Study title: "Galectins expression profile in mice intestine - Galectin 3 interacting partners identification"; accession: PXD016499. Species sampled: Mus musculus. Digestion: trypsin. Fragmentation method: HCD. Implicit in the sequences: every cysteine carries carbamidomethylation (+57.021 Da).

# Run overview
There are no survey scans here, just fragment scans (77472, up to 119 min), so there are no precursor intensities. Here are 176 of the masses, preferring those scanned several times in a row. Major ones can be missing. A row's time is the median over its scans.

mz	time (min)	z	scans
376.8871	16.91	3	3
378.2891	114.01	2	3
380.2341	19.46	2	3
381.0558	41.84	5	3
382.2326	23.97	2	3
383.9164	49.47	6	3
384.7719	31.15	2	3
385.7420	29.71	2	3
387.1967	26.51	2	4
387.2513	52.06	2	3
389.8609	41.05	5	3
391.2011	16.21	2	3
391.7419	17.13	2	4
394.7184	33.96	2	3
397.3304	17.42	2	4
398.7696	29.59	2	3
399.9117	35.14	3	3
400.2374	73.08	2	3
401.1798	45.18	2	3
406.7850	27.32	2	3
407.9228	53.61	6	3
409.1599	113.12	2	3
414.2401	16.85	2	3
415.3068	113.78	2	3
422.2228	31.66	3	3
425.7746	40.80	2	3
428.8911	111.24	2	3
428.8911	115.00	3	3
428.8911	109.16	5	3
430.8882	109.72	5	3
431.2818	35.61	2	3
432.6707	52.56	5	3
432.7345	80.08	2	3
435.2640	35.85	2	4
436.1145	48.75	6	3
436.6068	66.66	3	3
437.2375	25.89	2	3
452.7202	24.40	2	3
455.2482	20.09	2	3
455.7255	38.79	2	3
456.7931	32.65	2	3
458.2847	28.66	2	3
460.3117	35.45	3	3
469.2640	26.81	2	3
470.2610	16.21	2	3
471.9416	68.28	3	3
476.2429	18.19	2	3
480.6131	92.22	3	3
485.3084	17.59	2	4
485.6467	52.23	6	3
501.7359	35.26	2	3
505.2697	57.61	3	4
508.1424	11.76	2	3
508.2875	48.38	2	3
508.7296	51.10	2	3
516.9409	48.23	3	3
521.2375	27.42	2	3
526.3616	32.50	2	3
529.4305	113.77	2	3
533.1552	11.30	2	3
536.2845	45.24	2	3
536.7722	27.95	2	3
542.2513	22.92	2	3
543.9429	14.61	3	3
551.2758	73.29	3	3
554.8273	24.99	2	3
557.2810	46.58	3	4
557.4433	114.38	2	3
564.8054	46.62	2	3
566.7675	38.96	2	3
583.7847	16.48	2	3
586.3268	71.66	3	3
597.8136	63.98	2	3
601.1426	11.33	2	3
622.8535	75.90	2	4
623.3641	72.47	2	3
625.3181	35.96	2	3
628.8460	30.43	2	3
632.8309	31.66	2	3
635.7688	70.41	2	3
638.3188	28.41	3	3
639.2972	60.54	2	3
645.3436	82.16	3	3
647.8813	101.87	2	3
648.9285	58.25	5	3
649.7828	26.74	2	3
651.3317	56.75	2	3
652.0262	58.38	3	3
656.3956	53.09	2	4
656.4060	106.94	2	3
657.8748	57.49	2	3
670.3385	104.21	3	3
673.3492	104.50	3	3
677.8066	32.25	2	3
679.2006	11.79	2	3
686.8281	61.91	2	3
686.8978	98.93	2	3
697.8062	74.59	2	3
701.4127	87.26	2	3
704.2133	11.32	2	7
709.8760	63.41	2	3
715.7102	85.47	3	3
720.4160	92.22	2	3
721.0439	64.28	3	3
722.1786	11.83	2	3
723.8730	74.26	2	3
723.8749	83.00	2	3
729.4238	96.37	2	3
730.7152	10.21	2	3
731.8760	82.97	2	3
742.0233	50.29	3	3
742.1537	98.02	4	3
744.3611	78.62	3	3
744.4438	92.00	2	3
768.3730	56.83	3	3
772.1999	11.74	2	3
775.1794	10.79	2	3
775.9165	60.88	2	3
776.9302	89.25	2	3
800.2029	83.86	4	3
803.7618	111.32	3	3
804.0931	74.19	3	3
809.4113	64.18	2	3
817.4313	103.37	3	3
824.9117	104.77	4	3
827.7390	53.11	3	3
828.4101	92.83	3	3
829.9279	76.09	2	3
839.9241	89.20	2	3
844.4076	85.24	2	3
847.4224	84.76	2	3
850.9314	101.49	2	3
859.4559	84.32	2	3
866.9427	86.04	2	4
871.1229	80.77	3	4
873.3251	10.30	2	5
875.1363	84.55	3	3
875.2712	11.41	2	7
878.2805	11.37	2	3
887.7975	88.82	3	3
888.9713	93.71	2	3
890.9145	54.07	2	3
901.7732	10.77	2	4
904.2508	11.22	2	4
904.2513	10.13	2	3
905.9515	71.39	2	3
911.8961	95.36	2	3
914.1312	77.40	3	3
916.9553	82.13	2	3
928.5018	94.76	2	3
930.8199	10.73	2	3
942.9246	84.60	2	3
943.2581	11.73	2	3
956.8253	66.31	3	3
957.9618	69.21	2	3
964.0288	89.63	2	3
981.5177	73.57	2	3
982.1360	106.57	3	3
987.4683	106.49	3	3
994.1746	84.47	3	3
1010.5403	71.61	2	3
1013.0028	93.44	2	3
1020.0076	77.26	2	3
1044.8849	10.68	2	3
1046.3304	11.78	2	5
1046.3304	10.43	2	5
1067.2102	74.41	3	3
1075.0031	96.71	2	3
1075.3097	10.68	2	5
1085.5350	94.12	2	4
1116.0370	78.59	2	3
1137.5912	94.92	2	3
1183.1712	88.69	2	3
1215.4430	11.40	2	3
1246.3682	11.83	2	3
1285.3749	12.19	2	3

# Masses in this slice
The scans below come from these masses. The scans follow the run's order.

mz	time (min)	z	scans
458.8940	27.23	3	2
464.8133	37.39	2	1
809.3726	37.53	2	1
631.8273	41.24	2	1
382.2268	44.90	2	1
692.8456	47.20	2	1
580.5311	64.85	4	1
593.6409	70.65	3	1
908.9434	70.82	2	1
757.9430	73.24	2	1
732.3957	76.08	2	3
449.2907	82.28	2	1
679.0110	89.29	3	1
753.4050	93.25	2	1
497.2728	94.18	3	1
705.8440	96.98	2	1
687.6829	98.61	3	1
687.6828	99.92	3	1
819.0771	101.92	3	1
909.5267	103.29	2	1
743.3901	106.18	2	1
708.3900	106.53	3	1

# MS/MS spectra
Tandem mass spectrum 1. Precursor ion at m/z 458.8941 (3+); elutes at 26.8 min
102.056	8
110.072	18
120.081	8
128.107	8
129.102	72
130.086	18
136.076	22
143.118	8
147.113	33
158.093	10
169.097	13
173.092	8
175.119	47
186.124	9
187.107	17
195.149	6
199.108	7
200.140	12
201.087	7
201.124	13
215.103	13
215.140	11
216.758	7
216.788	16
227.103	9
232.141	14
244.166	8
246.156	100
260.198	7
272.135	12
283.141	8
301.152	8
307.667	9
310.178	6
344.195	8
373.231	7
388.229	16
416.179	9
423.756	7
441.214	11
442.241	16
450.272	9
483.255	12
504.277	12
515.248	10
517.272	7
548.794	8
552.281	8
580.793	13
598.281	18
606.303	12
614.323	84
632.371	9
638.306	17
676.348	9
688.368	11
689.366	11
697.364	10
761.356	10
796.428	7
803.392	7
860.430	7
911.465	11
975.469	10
Match: VDGKDVM[Oxidation]PEVNR [0.99]
Fragment annotation: 614.32 (b6), 175.12 (y1), 187.11 (a2), 638.31 (y11^2), 388.23 (y3), 580.79 (y10^2), 215.10 (b2), 272.14 (y2-17), 606.30 (y11-64^2), 911.47 (y8-64), 975.47 (y8), 515.25 (b5), 761.36 (b7), 697.36 (y6-64), 158.09 (y1-17), 416.18 (int DGKD), 307.67 (y5^2), 301.15 (int DGK), 552.28 (y9^2), 548.79 (y10-64^2), 102.06 (immonium E), 517.27 (y4), 860.43 (y7)

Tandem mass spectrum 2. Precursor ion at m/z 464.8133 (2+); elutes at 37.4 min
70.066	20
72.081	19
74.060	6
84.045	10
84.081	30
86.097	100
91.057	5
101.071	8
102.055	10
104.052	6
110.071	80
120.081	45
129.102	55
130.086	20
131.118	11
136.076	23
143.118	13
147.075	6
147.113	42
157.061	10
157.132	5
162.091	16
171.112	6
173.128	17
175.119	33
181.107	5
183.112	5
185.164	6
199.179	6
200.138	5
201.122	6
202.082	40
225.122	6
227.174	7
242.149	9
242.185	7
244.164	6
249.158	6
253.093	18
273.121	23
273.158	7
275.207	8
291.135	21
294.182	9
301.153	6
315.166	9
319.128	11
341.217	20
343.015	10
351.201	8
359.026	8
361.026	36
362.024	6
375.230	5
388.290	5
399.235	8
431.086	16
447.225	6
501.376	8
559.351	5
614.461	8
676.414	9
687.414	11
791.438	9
Match: SNLLLLKK [0.99]
Fragment annotation: 86.10 (immonium L/I), 129.10 (y1-18), 147.11 (y1), 202.08 (b2), 84.08 (immonium K-17), 130.09 (y1-17), 341.22 (int NLL), 315.17 (b3), 275.21 (y2), 501.38 (y4), 614.46 (y5), 388.29 (y3)

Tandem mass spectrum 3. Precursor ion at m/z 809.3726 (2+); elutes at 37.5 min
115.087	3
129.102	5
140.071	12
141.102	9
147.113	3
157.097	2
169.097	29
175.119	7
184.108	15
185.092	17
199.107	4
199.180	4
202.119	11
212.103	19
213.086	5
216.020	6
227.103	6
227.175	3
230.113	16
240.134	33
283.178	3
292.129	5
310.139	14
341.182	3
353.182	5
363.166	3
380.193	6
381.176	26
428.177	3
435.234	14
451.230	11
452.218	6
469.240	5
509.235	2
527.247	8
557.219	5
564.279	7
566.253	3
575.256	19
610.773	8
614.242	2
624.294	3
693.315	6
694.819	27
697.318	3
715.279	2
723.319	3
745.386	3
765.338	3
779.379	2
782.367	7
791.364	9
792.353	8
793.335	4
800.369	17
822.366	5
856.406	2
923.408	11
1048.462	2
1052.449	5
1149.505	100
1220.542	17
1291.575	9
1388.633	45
Match: QTPAAPETEEEPYR [0.99]
Fragment annotation: 1149.51 (y9), 1388.63 (y12), 240.13 (int PAA), 169.10 (int PA), 694.82 (y12^2), 381.18 (b4-17), 575.26 (y9^2), 212.10 (b2-18), 800.37 (p-18^2), 1220.54 (y10), 230.11 (b2), 435.23 (y3), 310.14 (b3-17), 202.12 (a2), 923.41 (y7), 451.23 (b5-18), 1291.58 (y11), 141.10 (int PA-28), 610.77 (y10^2), 564.28 (y4), 175.12 (y1), 380.19 (b4-18), 227.10 (int PE), 693.32 (y5), 452.22 (b5-17), 1052.45 (y8), 469.24 (b5), 213.09 (b2-17), 822.37 (y6), 199.11 (int TP), 566.25 (y9-18^2), 341.18 (int TPAA), 715.28 (int PETEEE)

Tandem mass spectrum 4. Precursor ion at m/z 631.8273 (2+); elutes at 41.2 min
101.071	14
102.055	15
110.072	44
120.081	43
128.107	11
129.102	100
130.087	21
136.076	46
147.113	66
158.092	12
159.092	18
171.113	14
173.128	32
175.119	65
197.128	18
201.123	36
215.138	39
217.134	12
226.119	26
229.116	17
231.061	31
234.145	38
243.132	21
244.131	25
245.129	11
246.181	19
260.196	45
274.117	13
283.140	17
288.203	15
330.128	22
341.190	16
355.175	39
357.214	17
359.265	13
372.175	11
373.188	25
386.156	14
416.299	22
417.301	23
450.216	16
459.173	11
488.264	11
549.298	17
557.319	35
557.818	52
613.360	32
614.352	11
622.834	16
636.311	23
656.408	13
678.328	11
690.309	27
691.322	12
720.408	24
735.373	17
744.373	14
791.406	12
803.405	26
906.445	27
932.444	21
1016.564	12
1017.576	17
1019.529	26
Match: DKLDLEVTDSK [0.99]
Fragment annotation: 129.10 (y1-18), 147.11 (y1), 234.15 (y2), 906.45 (y8), 226.12 (b2-18), 1019.53 (y9), 244.13 (b2), 130.09 (y1-17), 549.30 (y5), 357.21 (b3), 450.22 (y4), 622.83 (p-18^2), 102.06 (immonium E), 791.41 (y7), 678.33 (y6)

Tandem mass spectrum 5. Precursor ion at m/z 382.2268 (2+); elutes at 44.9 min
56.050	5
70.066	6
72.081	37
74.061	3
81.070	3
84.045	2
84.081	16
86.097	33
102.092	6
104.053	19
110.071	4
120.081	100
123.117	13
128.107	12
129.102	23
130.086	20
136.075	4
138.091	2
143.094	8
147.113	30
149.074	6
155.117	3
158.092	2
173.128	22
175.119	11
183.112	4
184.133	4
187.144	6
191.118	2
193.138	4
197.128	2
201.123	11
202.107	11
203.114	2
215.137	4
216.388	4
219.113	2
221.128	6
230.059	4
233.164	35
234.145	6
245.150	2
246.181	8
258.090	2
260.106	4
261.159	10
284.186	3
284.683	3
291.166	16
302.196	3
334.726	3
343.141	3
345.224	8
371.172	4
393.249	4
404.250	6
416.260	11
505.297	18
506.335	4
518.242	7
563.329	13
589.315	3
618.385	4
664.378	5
Match: VTFAGLR [0.99]
Fragment annotation: 120.08 (immonium F), 72.08 (immonium V), 86.10 (immonium L/I), 173.13 (a2), 563.33 (y5), 416.26 (y4), 201.12 (b2), 175.12 (y1), 345.22 (y3), 664.38 (y6), 183.11 (b2-18), 74.06 (immonium T), 191.12 (int FA-28), 219.11 (int FA), 158.09 (y1-17)

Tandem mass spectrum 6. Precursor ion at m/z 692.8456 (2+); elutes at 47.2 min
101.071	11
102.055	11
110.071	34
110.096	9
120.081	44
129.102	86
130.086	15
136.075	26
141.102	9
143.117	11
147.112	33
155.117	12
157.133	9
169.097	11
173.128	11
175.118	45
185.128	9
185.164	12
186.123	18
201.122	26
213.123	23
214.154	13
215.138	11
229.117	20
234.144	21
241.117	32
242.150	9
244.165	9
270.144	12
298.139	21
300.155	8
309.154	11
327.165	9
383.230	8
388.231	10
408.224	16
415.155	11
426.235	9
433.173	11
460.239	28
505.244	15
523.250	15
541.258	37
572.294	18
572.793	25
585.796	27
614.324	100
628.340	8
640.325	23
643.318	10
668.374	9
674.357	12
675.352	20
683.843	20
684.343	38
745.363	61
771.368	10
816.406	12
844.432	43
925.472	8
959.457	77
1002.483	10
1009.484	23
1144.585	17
Relative to scan 1, this peptide measures about 10.02 Da heavier. Recurring here: that scan's y1 and y3. Shifted by that mass: scan 1's b7 to 771.37.
Match: [Delta:H(2)C(2)]-VDGKDVMPEVNR [0.80]; or anything else [0.20]
Fragment annotation: 614.32 (y5), 959.46 (y8), 745.36 (y6), 175.12 (y1), 844.43 (y7), 541.26 (b5), 241.12 (b2), 201.12 (int EV-28), 572.79 (y10^2), 640.33 (b6), 213.12 (a2), 298.14 (b3), 683.84 (p-18^2), 229.12 (int EV), 186.12 (int GK), 1144.59 (y10), 408.22 (b4-18), 523.25 (b5-18), 270.14 (a3), 102.06 (immonium E), 388.23 (y3), 771.37 (b7), 426.24 (b4)

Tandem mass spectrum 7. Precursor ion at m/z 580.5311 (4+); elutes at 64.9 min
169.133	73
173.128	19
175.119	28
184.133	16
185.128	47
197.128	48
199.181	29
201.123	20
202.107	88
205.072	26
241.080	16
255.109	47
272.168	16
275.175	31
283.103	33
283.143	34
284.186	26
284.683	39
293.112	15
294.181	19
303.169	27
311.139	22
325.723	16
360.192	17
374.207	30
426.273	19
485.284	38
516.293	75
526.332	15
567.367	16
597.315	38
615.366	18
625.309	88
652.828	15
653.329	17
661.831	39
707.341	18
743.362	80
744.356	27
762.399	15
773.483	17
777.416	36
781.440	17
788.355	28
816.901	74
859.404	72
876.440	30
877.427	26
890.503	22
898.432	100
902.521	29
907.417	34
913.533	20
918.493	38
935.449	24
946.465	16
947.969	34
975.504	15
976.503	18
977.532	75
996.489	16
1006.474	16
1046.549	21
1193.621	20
Match: unassigned

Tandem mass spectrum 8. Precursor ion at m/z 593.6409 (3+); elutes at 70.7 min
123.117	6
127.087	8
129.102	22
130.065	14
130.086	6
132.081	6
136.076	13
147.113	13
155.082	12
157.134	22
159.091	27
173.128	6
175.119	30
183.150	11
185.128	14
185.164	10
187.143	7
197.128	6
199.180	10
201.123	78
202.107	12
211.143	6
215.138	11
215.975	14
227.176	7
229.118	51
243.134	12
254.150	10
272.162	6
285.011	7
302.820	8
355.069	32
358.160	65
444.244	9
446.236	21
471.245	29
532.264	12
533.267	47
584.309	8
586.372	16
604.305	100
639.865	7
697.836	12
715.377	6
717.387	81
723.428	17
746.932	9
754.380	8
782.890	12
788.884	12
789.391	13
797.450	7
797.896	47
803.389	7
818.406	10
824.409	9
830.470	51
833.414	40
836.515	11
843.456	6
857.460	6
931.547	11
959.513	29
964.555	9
Match: none found
Part of the spectrum fits: DLELLASGVDR [z=2] - 175.12 (y1), 229.12 (b2), 358.16 (b3), 446.24 (y4), 471.25 (b4), 533.27 (y5), 604.31 (y6), 717.39 (y7), 830.47 (y8), 959.51 (y9)

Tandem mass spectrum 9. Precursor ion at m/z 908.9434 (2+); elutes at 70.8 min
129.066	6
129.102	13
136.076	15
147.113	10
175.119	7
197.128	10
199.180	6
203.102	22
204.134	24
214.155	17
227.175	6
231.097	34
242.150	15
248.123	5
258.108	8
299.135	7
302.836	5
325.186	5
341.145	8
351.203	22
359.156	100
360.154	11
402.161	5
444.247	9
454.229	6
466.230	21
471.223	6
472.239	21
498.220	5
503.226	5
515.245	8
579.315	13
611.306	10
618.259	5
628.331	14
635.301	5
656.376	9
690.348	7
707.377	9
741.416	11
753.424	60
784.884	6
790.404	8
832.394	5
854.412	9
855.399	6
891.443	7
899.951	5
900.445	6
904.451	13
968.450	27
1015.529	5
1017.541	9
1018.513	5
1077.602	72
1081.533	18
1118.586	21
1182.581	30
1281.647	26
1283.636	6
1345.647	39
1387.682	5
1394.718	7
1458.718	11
Match: TEQIYTLNM[Oxidation]QLDFGK [0.99]
Fragment annotation: 359.16 (b3), 1345.65 (y11), 231.10 (b2), 1182.58 (y10), 968.45 (y8), 1281.65 (y11-64), 204.13 (y2), 351.20 (y3), 203.10 (a2), 1118.59 (y10-64), 466.23 (y4), 472.24 (b4), 1081.53 (y9), 214.16 (int QI-28), 136.08 (immonium Y), 242.15 (int QI), 579.32 (y5), 904.45 (y8-64), 129.10 (y1-18), 1458.72 (y12), 147.11 (y1), 854.41 (y7), 1017.54 (y9-64), 444.25 (a4), 707.38 (y6), 258.11 (int EQ), 790.40 (y7-64), 341.15 (b3-18), 690.35 (y6-17), 454.23 (b4-18), 784.88 (y13-18^2), 635.30 (b5), 503.23 (int LNM[Oxidation]Q)
Probably mixed in: ILSAENIPNLPPGGGLAGK [z=2] - 227.18 (b2), 628.33 (b6), 656.38 (y8), 741.42 (b7), 753.42 (y9), 1077.60 (y12)

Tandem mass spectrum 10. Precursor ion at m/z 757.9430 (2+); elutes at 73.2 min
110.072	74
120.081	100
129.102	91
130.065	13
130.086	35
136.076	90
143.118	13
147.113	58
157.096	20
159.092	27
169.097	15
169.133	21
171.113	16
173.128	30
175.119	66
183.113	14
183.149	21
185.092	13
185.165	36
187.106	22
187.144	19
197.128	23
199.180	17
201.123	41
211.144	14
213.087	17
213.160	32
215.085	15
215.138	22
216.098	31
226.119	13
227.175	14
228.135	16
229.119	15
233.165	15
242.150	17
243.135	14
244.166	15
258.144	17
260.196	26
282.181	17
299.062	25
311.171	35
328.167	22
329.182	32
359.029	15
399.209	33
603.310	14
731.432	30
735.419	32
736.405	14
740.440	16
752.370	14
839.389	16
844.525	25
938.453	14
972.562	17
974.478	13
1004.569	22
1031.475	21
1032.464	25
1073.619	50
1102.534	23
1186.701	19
Match: ISQLTQLTQLELK [0.99]
Fragment annotation: 129.10 (y1-18), 147.11 (y1), 1073.62 (y9), 201.12 (b2), 130.09 (y1-17), 311.17 (b3-18), 329.18 (b3), 731.43 (y6), 173.13 (a2), 260.20 (y2), 844.53 (y7), 1186.70 (y10), 972.56 (y8), 183.11 (b2-18)

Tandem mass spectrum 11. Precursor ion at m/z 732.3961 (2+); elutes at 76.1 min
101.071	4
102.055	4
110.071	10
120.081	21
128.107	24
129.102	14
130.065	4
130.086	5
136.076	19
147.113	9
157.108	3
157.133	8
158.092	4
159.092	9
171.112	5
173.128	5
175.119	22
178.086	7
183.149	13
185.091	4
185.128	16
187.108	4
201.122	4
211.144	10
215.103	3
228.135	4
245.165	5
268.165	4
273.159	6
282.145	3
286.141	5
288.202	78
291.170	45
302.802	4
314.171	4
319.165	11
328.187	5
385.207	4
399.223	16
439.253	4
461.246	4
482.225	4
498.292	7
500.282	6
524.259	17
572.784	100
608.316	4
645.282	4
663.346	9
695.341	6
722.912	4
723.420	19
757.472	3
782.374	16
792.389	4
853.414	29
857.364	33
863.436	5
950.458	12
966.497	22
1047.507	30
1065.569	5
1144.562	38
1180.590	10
Match: LAVDVIASSFGQTR [0.99]
Fragment annotation: 853.41 (y8), 175.12 (y1), 966.50 (y9), 120.08 (immonium F), 185.13 (b2), 399.22 (b4), 782.37 (y7), 1180.59 (y11), 157.13 (a2), 498.29 (b5), 695.34 (y6), 1065.57 (y10), 286.14 (int AVD), 328.19 (int DVI), 608.32 (y5), 101.07 (immonium Q), 158.09 (y1-17), 314.17 (int VDV), 385.21 (int AVDV), 461.25 (y4), 157.11 (y1-18)

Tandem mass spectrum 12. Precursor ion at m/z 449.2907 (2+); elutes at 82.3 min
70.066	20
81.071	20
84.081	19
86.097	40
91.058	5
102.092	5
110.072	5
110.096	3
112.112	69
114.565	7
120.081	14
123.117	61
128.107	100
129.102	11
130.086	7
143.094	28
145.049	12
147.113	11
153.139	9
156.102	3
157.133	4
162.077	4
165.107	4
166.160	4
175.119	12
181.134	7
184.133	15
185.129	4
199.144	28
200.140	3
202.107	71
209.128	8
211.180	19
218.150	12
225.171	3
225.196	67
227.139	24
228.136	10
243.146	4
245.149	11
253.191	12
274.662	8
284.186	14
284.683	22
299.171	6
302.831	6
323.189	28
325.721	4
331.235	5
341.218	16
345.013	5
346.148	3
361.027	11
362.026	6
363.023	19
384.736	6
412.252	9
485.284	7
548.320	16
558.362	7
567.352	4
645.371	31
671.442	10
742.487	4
Match: [Acetyl]-LAINLLAK [0.75]; or anything else [0.25]
Fragment annotation: 128.11 (a1), 86.10 (immonium L/I), 199.14 (a2), 227.14 (b2), 84.08 (immonium K-17), 341.22 (int INL), 218.15 (y2), 129.10 (y1-18), 147.11 (y1), 671.44 (y6), 209.13 (b2-18), 130.09 (y1-17), 558.36 (y5), 299.17 (int AIN), 331.24 (y3), 742.49 (y7), 567.35 (b5), 200.14 (y2-18), 156.10 (b1)

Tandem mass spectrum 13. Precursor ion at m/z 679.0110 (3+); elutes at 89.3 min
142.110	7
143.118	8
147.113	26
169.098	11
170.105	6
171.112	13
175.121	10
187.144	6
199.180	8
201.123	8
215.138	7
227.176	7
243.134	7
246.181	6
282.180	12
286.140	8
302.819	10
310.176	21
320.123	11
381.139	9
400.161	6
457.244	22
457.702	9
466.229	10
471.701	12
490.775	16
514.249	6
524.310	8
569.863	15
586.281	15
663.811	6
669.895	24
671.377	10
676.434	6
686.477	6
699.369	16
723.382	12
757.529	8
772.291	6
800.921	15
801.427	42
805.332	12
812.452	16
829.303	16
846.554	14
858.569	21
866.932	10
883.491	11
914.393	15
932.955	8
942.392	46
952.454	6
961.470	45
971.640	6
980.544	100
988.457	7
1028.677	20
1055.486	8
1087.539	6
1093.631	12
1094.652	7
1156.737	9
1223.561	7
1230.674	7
Match: IGDQEFDHLPALLEFYK [0.99]
Fragment annotation: 980.54 (y8), 942.39 (b8), 961.47 (y16^2), 147.11 (y1), 457.24 (y3), 310.18 (y2), 490.78 (y8^2), 699.37 (y5), 812.45 (y6), 586.28 (y4), 914.39 (a8), 171.11 (b2), 1093.63 (y9), 471.70 (b8^2), 282.18 (int LPA), 805.33 (b7), 883.49 (y7), 169.10 (int PA), 866.93 (y14-17^2), 671.38 (int PALLEF), 286.14 (b3), 524.31 (int PALLE), 143.12 (a2), 932.96 (y15^2), 1055.49 (b9), 199.18 (int LL-28), 243.13 (int LE), 215.14 (int LE-28), 1223.56 (b11), 1230.67 (y10), 227.18 (int LL), 400.16 (int FDH), 952.45 (y16-18^2)

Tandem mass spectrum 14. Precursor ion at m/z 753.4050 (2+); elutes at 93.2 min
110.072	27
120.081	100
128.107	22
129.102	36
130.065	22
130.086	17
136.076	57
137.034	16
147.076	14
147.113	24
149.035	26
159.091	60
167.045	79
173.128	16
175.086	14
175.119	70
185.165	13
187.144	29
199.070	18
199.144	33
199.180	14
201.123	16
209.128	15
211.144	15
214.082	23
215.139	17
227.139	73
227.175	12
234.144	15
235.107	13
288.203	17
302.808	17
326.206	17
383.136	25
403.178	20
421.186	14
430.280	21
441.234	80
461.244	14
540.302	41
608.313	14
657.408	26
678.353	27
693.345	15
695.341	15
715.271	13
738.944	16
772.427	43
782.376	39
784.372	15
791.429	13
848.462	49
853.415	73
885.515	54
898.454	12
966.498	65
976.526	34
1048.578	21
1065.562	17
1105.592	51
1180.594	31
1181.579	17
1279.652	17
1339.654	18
Compared with scan 11, this peptide measures about 42.02 Da heavier. The peaks in common include scan 11's y4, y5, y6, y7, y8, y9, y10 and y11. Moved by the same mass: scan 11's b2 to 227.14, b4 to 441.23, b5 to 540.30.
Match: [Acetyl]-LAVDVIASSFGQTR [0.85]; or anything else [0.15]
Fragment annotation: 120.08 (immonium F), 441.23 (b4), 227.14 (b2), 853.42 (y8), 175.12 (y1), 966.50 (y9), 540.30 (b5), 782.38 (y7), 199.14 (a2), 1180.59 (y11), 128.11 (a1), 326.21 (b3), 1065.56 (y10), 1279.65 (y12), 695.34 (y6), 209.13 (b2-18), 461.24 (y4), 608.31 (y5)

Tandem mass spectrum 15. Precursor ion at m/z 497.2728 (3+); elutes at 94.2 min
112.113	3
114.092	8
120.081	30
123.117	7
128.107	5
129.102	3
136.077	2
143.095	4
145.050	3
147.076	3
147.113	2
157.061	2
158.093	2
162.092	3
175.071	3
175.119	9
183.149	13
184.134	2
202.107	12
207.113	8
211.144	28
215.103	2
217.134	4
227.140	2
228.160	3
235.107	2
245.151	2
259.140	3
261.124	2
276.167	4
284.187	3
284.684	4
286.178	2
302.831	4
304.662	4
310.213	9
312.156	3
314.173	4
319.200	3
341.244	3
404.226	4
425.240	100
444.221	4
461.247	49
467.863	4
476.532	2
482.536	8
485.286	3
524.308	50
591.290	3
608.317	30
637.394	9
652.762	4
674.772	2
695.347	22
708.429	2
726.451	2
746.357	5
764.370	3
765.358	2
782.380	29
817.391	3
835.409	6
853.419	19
Relative to scan 11, this peptide measures about 26.02 Da heavier. The peaks in common include scan 11's y1, y4, y5, y6, y7 and y8. Shifted by that mass: that scan's b2 to 211.14, b4 to 425.24, b5 to 524.31.
Match: [Delta:H(2)C(2)]-LAVDVIASSFGQTR [0.90]
Fragment annotation: 425.24 (b4), 524.31 (b5), 461.25 (y4), 120.08 (immonium F), 608.32 (y5), 782.38 (y7), 211.14 (b2), 695.35 (y6), 853.42 (y8), 183.15 (a2), 175.12 (y1), 310.21 (b3), 637.39 (b6), 207.11 (int SF-28), 835.41 (y8-18), 276.17 (y2), 404.23 (y3), 314.17 (int VDV), 444.22 (y4-17), 304.66 (y5^2), 764.37 (y7-18), 259.14 (y2-17), 591.29 (y5-17), 147.08 (int SS-28), 175.07 (int SS), 112.11 (a1), 158.09 (y1-17), 157.06 (int SS-18), 215.10 (int VD), 235.11 (int SF), 708.43 (b7), 765.36 (y7-17)

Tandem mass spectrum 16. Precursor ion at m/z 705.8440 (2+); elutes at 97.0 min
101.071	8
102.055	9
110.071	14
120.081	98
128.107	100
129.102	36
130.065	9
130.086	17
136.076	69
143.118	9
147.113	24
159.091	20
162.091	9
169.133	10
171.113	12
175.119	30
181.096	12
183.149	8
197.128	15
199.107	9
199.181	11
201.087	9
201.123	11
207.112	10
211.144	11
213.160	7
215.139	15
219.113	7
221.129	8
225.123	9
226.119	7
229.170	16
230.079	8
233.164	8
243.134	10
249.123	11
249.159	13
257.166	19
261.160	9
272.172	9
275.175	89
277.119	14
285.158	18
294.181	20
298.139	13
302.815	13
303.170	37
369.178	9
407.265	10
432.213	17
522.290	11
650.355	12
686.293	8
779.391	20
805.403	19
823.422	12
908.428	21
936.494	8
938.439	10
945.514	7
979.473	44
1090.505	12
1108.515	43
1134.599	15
Match: [Acetyl]-LFEAEEQDLFK [0.70]; or anything else [0.30]
Fragment annotation: 128.11 (a1), 120.08 (immonium F), 275.18 (a2), 979.47 (y8), 1108.52 (y9), 303.17 (b2), 129.10 (y1-18), 147.11 (y1), 908.43 (y7), 294.18 (y2), 779.39 (y6), 285.16 (b2-18), 130.09 (y1-17), 432.21 (b3), 277.12 (int FE), 1090.51 (y9-18), 650.36 (y5), 249.12 (int FE-28), 522.29 (y4), 407.27 (y3), 102.06 (immonium E), 261.16 (int LF), 201.09 (int EA), 101.07 (immonium Q), 233.16 (int LF-28)

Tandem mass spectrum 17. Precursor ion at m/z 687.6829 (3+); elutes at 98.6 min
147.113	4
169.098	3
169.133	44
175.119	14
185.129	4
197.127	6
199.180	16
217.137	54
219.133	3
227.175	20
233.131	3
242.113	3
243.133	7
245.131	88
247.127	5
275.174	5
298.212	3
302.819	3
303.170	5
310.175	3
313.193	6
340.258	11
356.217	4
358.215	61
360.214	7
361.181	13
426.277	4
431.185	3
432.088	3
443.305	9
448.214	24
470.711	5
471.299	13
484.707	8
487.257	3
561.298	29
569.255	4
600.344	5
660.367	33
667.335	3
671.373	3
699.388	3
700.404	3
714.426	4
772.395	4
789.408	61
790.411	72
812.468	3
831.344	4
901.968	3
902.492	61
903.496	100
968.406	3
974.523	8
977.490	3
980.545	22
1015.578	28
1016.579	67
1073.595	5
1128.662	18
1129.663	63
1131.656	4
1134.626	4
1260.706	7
Match: [Delta:H(2)C(2)]-IGDQEFDHLPALLEFYK [0.40]; or anything else [0.60]
Fragment annotation: 169.13 (a2), 980.55 (y8), 484.71 (b8^2), 197.13 (b2), 569.26 (b5), 147.11 (y1), 831.34 (b7), 968.41 (b8), 310.18 (y2)

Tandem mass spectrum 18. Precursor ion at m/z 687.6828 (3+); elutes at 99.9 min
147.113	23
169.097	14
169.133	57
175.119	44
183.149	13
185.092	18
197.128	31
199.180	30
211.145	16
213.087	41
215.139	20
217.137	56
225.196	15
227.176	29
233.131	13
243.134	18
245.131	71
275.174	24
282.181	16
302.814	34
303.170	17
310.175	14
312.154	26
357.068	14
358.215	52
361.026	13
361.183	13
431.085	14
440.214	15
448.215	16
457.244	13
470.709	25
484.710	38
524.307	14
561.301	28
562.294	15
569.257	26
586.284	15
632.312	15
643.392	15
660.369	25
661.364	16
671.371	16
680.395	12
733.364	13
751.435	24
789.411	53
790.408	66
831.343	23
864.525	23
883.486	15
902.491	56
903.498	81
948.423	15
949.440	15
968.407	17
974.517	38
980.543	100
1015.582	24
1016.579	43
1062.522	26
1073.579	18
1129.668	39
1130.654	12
Relative to scan 13, this peptide measures about 26.02 Da heavier. Shared peaks include scan 13's y1, y2, y3, y4, y7 and y8. Moved by the same mass, divided by the ion's charge: that scan's b2 to 197.13, b3 to 312.15, b7 to 831.34, b8 to 968.41, b8^2 to 484.71.
Match: [Delta:H(2)C(2)]-IGDQEFDHLPALLEFYK [0.90]
Fragment annotation: 980.54 (y8), 169.13 (a2), 484.71 (b8^2), 197.13 (b2), 312.15 (b3), 569.26 (b5), 831.34 (b7), 147.11 (y1), 968.41 (b8), 282.18 (int LPA), 671.37 (int PALLEF), 586.28 (y4), 440.21 (b4), 949.44 (b16-17^2), 883.49 (y7), 310.18 (y2), 524.31 (int PALLE), 457.24 (y3)

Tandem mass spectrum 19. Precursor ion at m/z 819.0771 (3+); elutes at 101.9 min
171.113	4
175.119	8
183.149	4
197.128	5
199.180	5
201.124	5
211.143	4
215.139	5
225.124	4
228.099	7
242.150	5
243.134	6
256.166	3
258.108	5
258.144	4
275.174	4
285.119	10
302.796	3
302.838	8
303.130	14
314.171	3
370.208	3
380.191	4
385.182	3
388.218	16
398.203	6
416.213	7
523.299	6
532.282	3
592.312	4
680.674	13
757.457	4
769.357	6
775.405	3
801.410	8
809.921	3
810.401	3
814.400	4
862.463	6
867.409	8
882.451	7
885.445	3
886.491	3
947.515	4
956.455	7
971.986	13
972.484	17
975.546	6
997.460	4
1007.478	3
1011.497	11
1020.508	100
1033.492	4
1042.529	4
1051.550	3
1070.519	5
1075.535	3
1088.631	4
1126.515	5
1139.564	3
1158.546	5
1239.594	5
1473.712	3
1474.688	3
Match: SSAGLPPLSATSFLEDLMDRYGK [0.90]
Fragment annotation: 1020.51 (y18^2), 972.48 (y17^2 M+1), 388.22 (a5), 303.13 (b4), 971.99 (y17^2), 1011.50 (y18-18^2), 285.12 (b4-18), 882.45 (y7), 228.10 (b3-18), 416.21 (b5), 243.13 (int LE), 398.20 (b5-18), 523.30 (y4), 769.36 (y6), 1239.59 (y10), 1126.52 (y9), 201.12 (int LS), 215.14 (int LE-28), 242.15 (int AGL), 592.31 (b7-18), 997.46 (y8), 171.11 (int GL), 211.14 (int LP), 183.15 (int LP-28), 814.40 (y14-18^2), 225.12 (int LE-18), 1473.71 (y12), 1051.55 (b12-18), 385.18 (y6^2)

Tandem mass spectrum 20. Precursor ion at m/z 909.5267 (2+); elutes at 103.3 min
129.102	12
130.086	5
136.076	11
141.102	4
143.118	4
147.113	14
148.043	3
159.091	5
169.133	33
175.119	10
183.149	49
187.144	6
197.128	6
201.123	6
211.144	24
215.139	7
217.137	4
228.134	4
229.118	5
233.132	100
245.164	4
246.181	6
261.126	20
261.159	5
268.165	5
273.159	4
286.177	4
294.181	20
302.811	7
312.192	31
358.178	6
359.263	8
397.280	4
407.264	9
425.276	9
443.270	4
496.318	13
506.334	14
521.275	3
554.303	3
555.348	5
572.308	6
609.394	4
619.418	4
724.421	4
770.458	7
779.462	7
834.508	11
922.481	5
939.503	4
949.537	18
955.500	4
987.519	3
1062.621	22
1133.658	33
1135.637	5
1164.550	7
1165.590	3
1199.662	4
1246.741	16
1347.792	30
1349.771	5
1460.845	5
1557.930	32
Match: M[Oxidation]IPITLALDNTLFLVK [0.99]
Fragment annotation: 233.13 (a2), 183.15 (int IP-28), 1133.66 (y10), 1557.93 (y14), 312.19 (int PIT), 1347.79 (y12), 211.14 (int IP), 1062.62 (y9), 261.13 (b2), 294.18 (b3-64), 949.54 (y8), 1246.74 (y11), 147.11 (y1), 506.33 (y4), 129.10 (y1-18), 834.51 (y7), 425.28 (int IPIT), 407.26 (b4-64), 359.26 (y3), 770.46 (y14-18^2), 779.46 (y14^2), 215.14 (int IT), 197.13 (b2-64), 187.14 (int IT-28), 358.18 (b3), 201.12 (int LD-28), 572.31 (b5), 246.18 (y2), 229.12 (int LD), 130.09 (y1-17), 1135.64 (b11-64), 261.16 (int LF), 268.17 (int TLA-18), 619.42 (y5), 609.39 (int PITLAL), 286.18 (int TLA), 554.30 (b5-18)

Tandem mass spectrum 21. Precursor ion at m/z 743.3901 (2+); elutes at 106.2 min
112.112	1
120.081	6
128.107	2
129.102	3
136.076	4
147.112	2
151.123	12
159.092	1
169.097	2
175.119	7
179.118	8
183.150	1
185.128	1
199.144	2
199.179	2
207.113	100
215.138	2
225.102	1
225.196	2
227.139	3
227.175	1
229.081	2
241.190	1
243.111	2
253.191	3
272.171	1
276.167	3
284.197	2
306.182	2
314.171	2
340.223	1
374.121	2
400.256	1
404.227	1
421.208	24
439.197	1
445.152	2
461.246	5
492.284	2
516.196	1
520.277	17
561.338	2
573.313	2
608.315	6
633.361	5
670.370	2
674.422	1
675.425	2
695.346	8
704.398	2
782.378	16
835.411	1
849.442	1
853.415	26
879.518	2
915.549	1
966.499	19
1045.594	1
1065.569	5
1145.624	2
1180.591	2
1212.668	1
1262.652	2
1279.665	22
Match: not identified

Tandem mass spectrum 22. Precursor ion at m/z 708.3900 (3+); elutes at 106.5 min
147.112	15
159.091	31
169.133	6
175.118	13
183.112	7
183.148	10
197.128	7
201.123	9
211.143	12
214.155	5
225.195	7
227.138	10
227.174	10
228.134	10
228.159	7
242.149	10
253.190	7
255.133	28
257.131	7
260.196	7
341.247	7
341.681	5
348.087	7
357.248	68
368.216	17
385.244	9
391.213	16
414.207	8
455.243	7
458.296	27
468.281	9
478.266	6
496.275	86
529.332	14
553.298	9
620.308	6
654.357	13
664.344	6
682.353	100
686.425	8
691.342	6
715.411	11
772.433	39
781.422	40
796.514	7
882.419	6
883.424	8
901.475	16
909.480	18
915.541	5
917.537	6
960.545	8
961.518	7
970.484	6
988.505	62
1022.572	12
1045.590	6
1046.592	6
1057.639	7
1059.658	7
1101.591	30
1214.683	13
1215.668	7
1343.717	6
Match: [Delta:H(2)C(2)]-LDLQWVQILSEGWATPLK [0.85]; or anything else [0.15]
Fragment annotation: 682.35 (b5), 496.28 (b4), 357.25 (y3), 988.51 (y9), 781.42 (b6), 772.43 (y7), 159.09 (immonium W), 1101.59 (y10), 255.13 (b2), 458.30 (y4), 909.48 (b7), 368.22 (b3), 901.48 (y8), 147.11 (y1), 529.33 (y5), 1214.68 (y11), 654.36 (a5), 1022.57 (b8), 211.14 (int PL), 715.41 (y6), 228.13 (int VQ), 227.14 (a2), 183.15 (int PL-28), 242.15 (int LQ), 227.17 (int IL), 468.28 (a4), 201.12 (int LS), 183.11 (int LS-18), 260.20 (y2), 664.34 (b5-18), 478.27 (b4-18), 214.16 (int LQ-28)

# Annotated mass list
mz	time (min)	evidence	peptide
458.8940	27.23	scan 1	VDGKDVM[Oxidation]PEVNR
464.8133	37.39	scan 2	SNLLLLKK
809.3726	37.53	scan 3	QTPAAPETEEEPYR
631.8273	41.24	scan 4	DKLDLEVTDSK
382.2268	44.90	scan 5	VTFAGLR
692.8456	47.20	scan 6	[Delta:H(2)C(2)]-VDGKDVMPEVNR (uncertain)
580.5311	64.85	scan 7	unknown
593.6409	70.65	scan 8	unknown
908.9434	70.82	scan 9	TEQIYTLNM[Oxidation]QLDFGK
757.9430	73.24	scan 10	ISQLTQLTQLELK
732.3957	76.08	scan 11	LAVDVIASSFGQTR
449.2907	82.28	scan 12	[Acetyl]-LAINLLAK (uncertain)
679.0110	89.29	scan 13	IGDQEFDHLPALLEFYK
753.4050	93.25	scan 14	[Acetyl]-LAVDVIASSFGQTR
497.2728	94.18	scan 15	[Delta:H(2)C(2)]-LAVDVIASSFGQTR
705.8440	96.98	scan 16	[Acetyl]-LFEAEEQDLFK (uncertain)
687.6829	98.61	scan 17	[Delta:H(2)C(2)]-IGDQEFDHLPALLEFYK (only a guess)
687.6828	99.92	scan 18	[Delta:H(2)C(2)]-IGDQEFDHLPALLEFYK
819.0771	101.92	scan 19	SSAGLPPLSATSFLEDLMDRYGK
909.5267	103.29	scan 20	M[Oxidation]IPITLALDNTLFLVK
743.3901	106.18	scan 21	unknown
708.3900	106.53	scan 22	[Delta:H(2)C(2)]-LDLQWVQILSEGWATPLK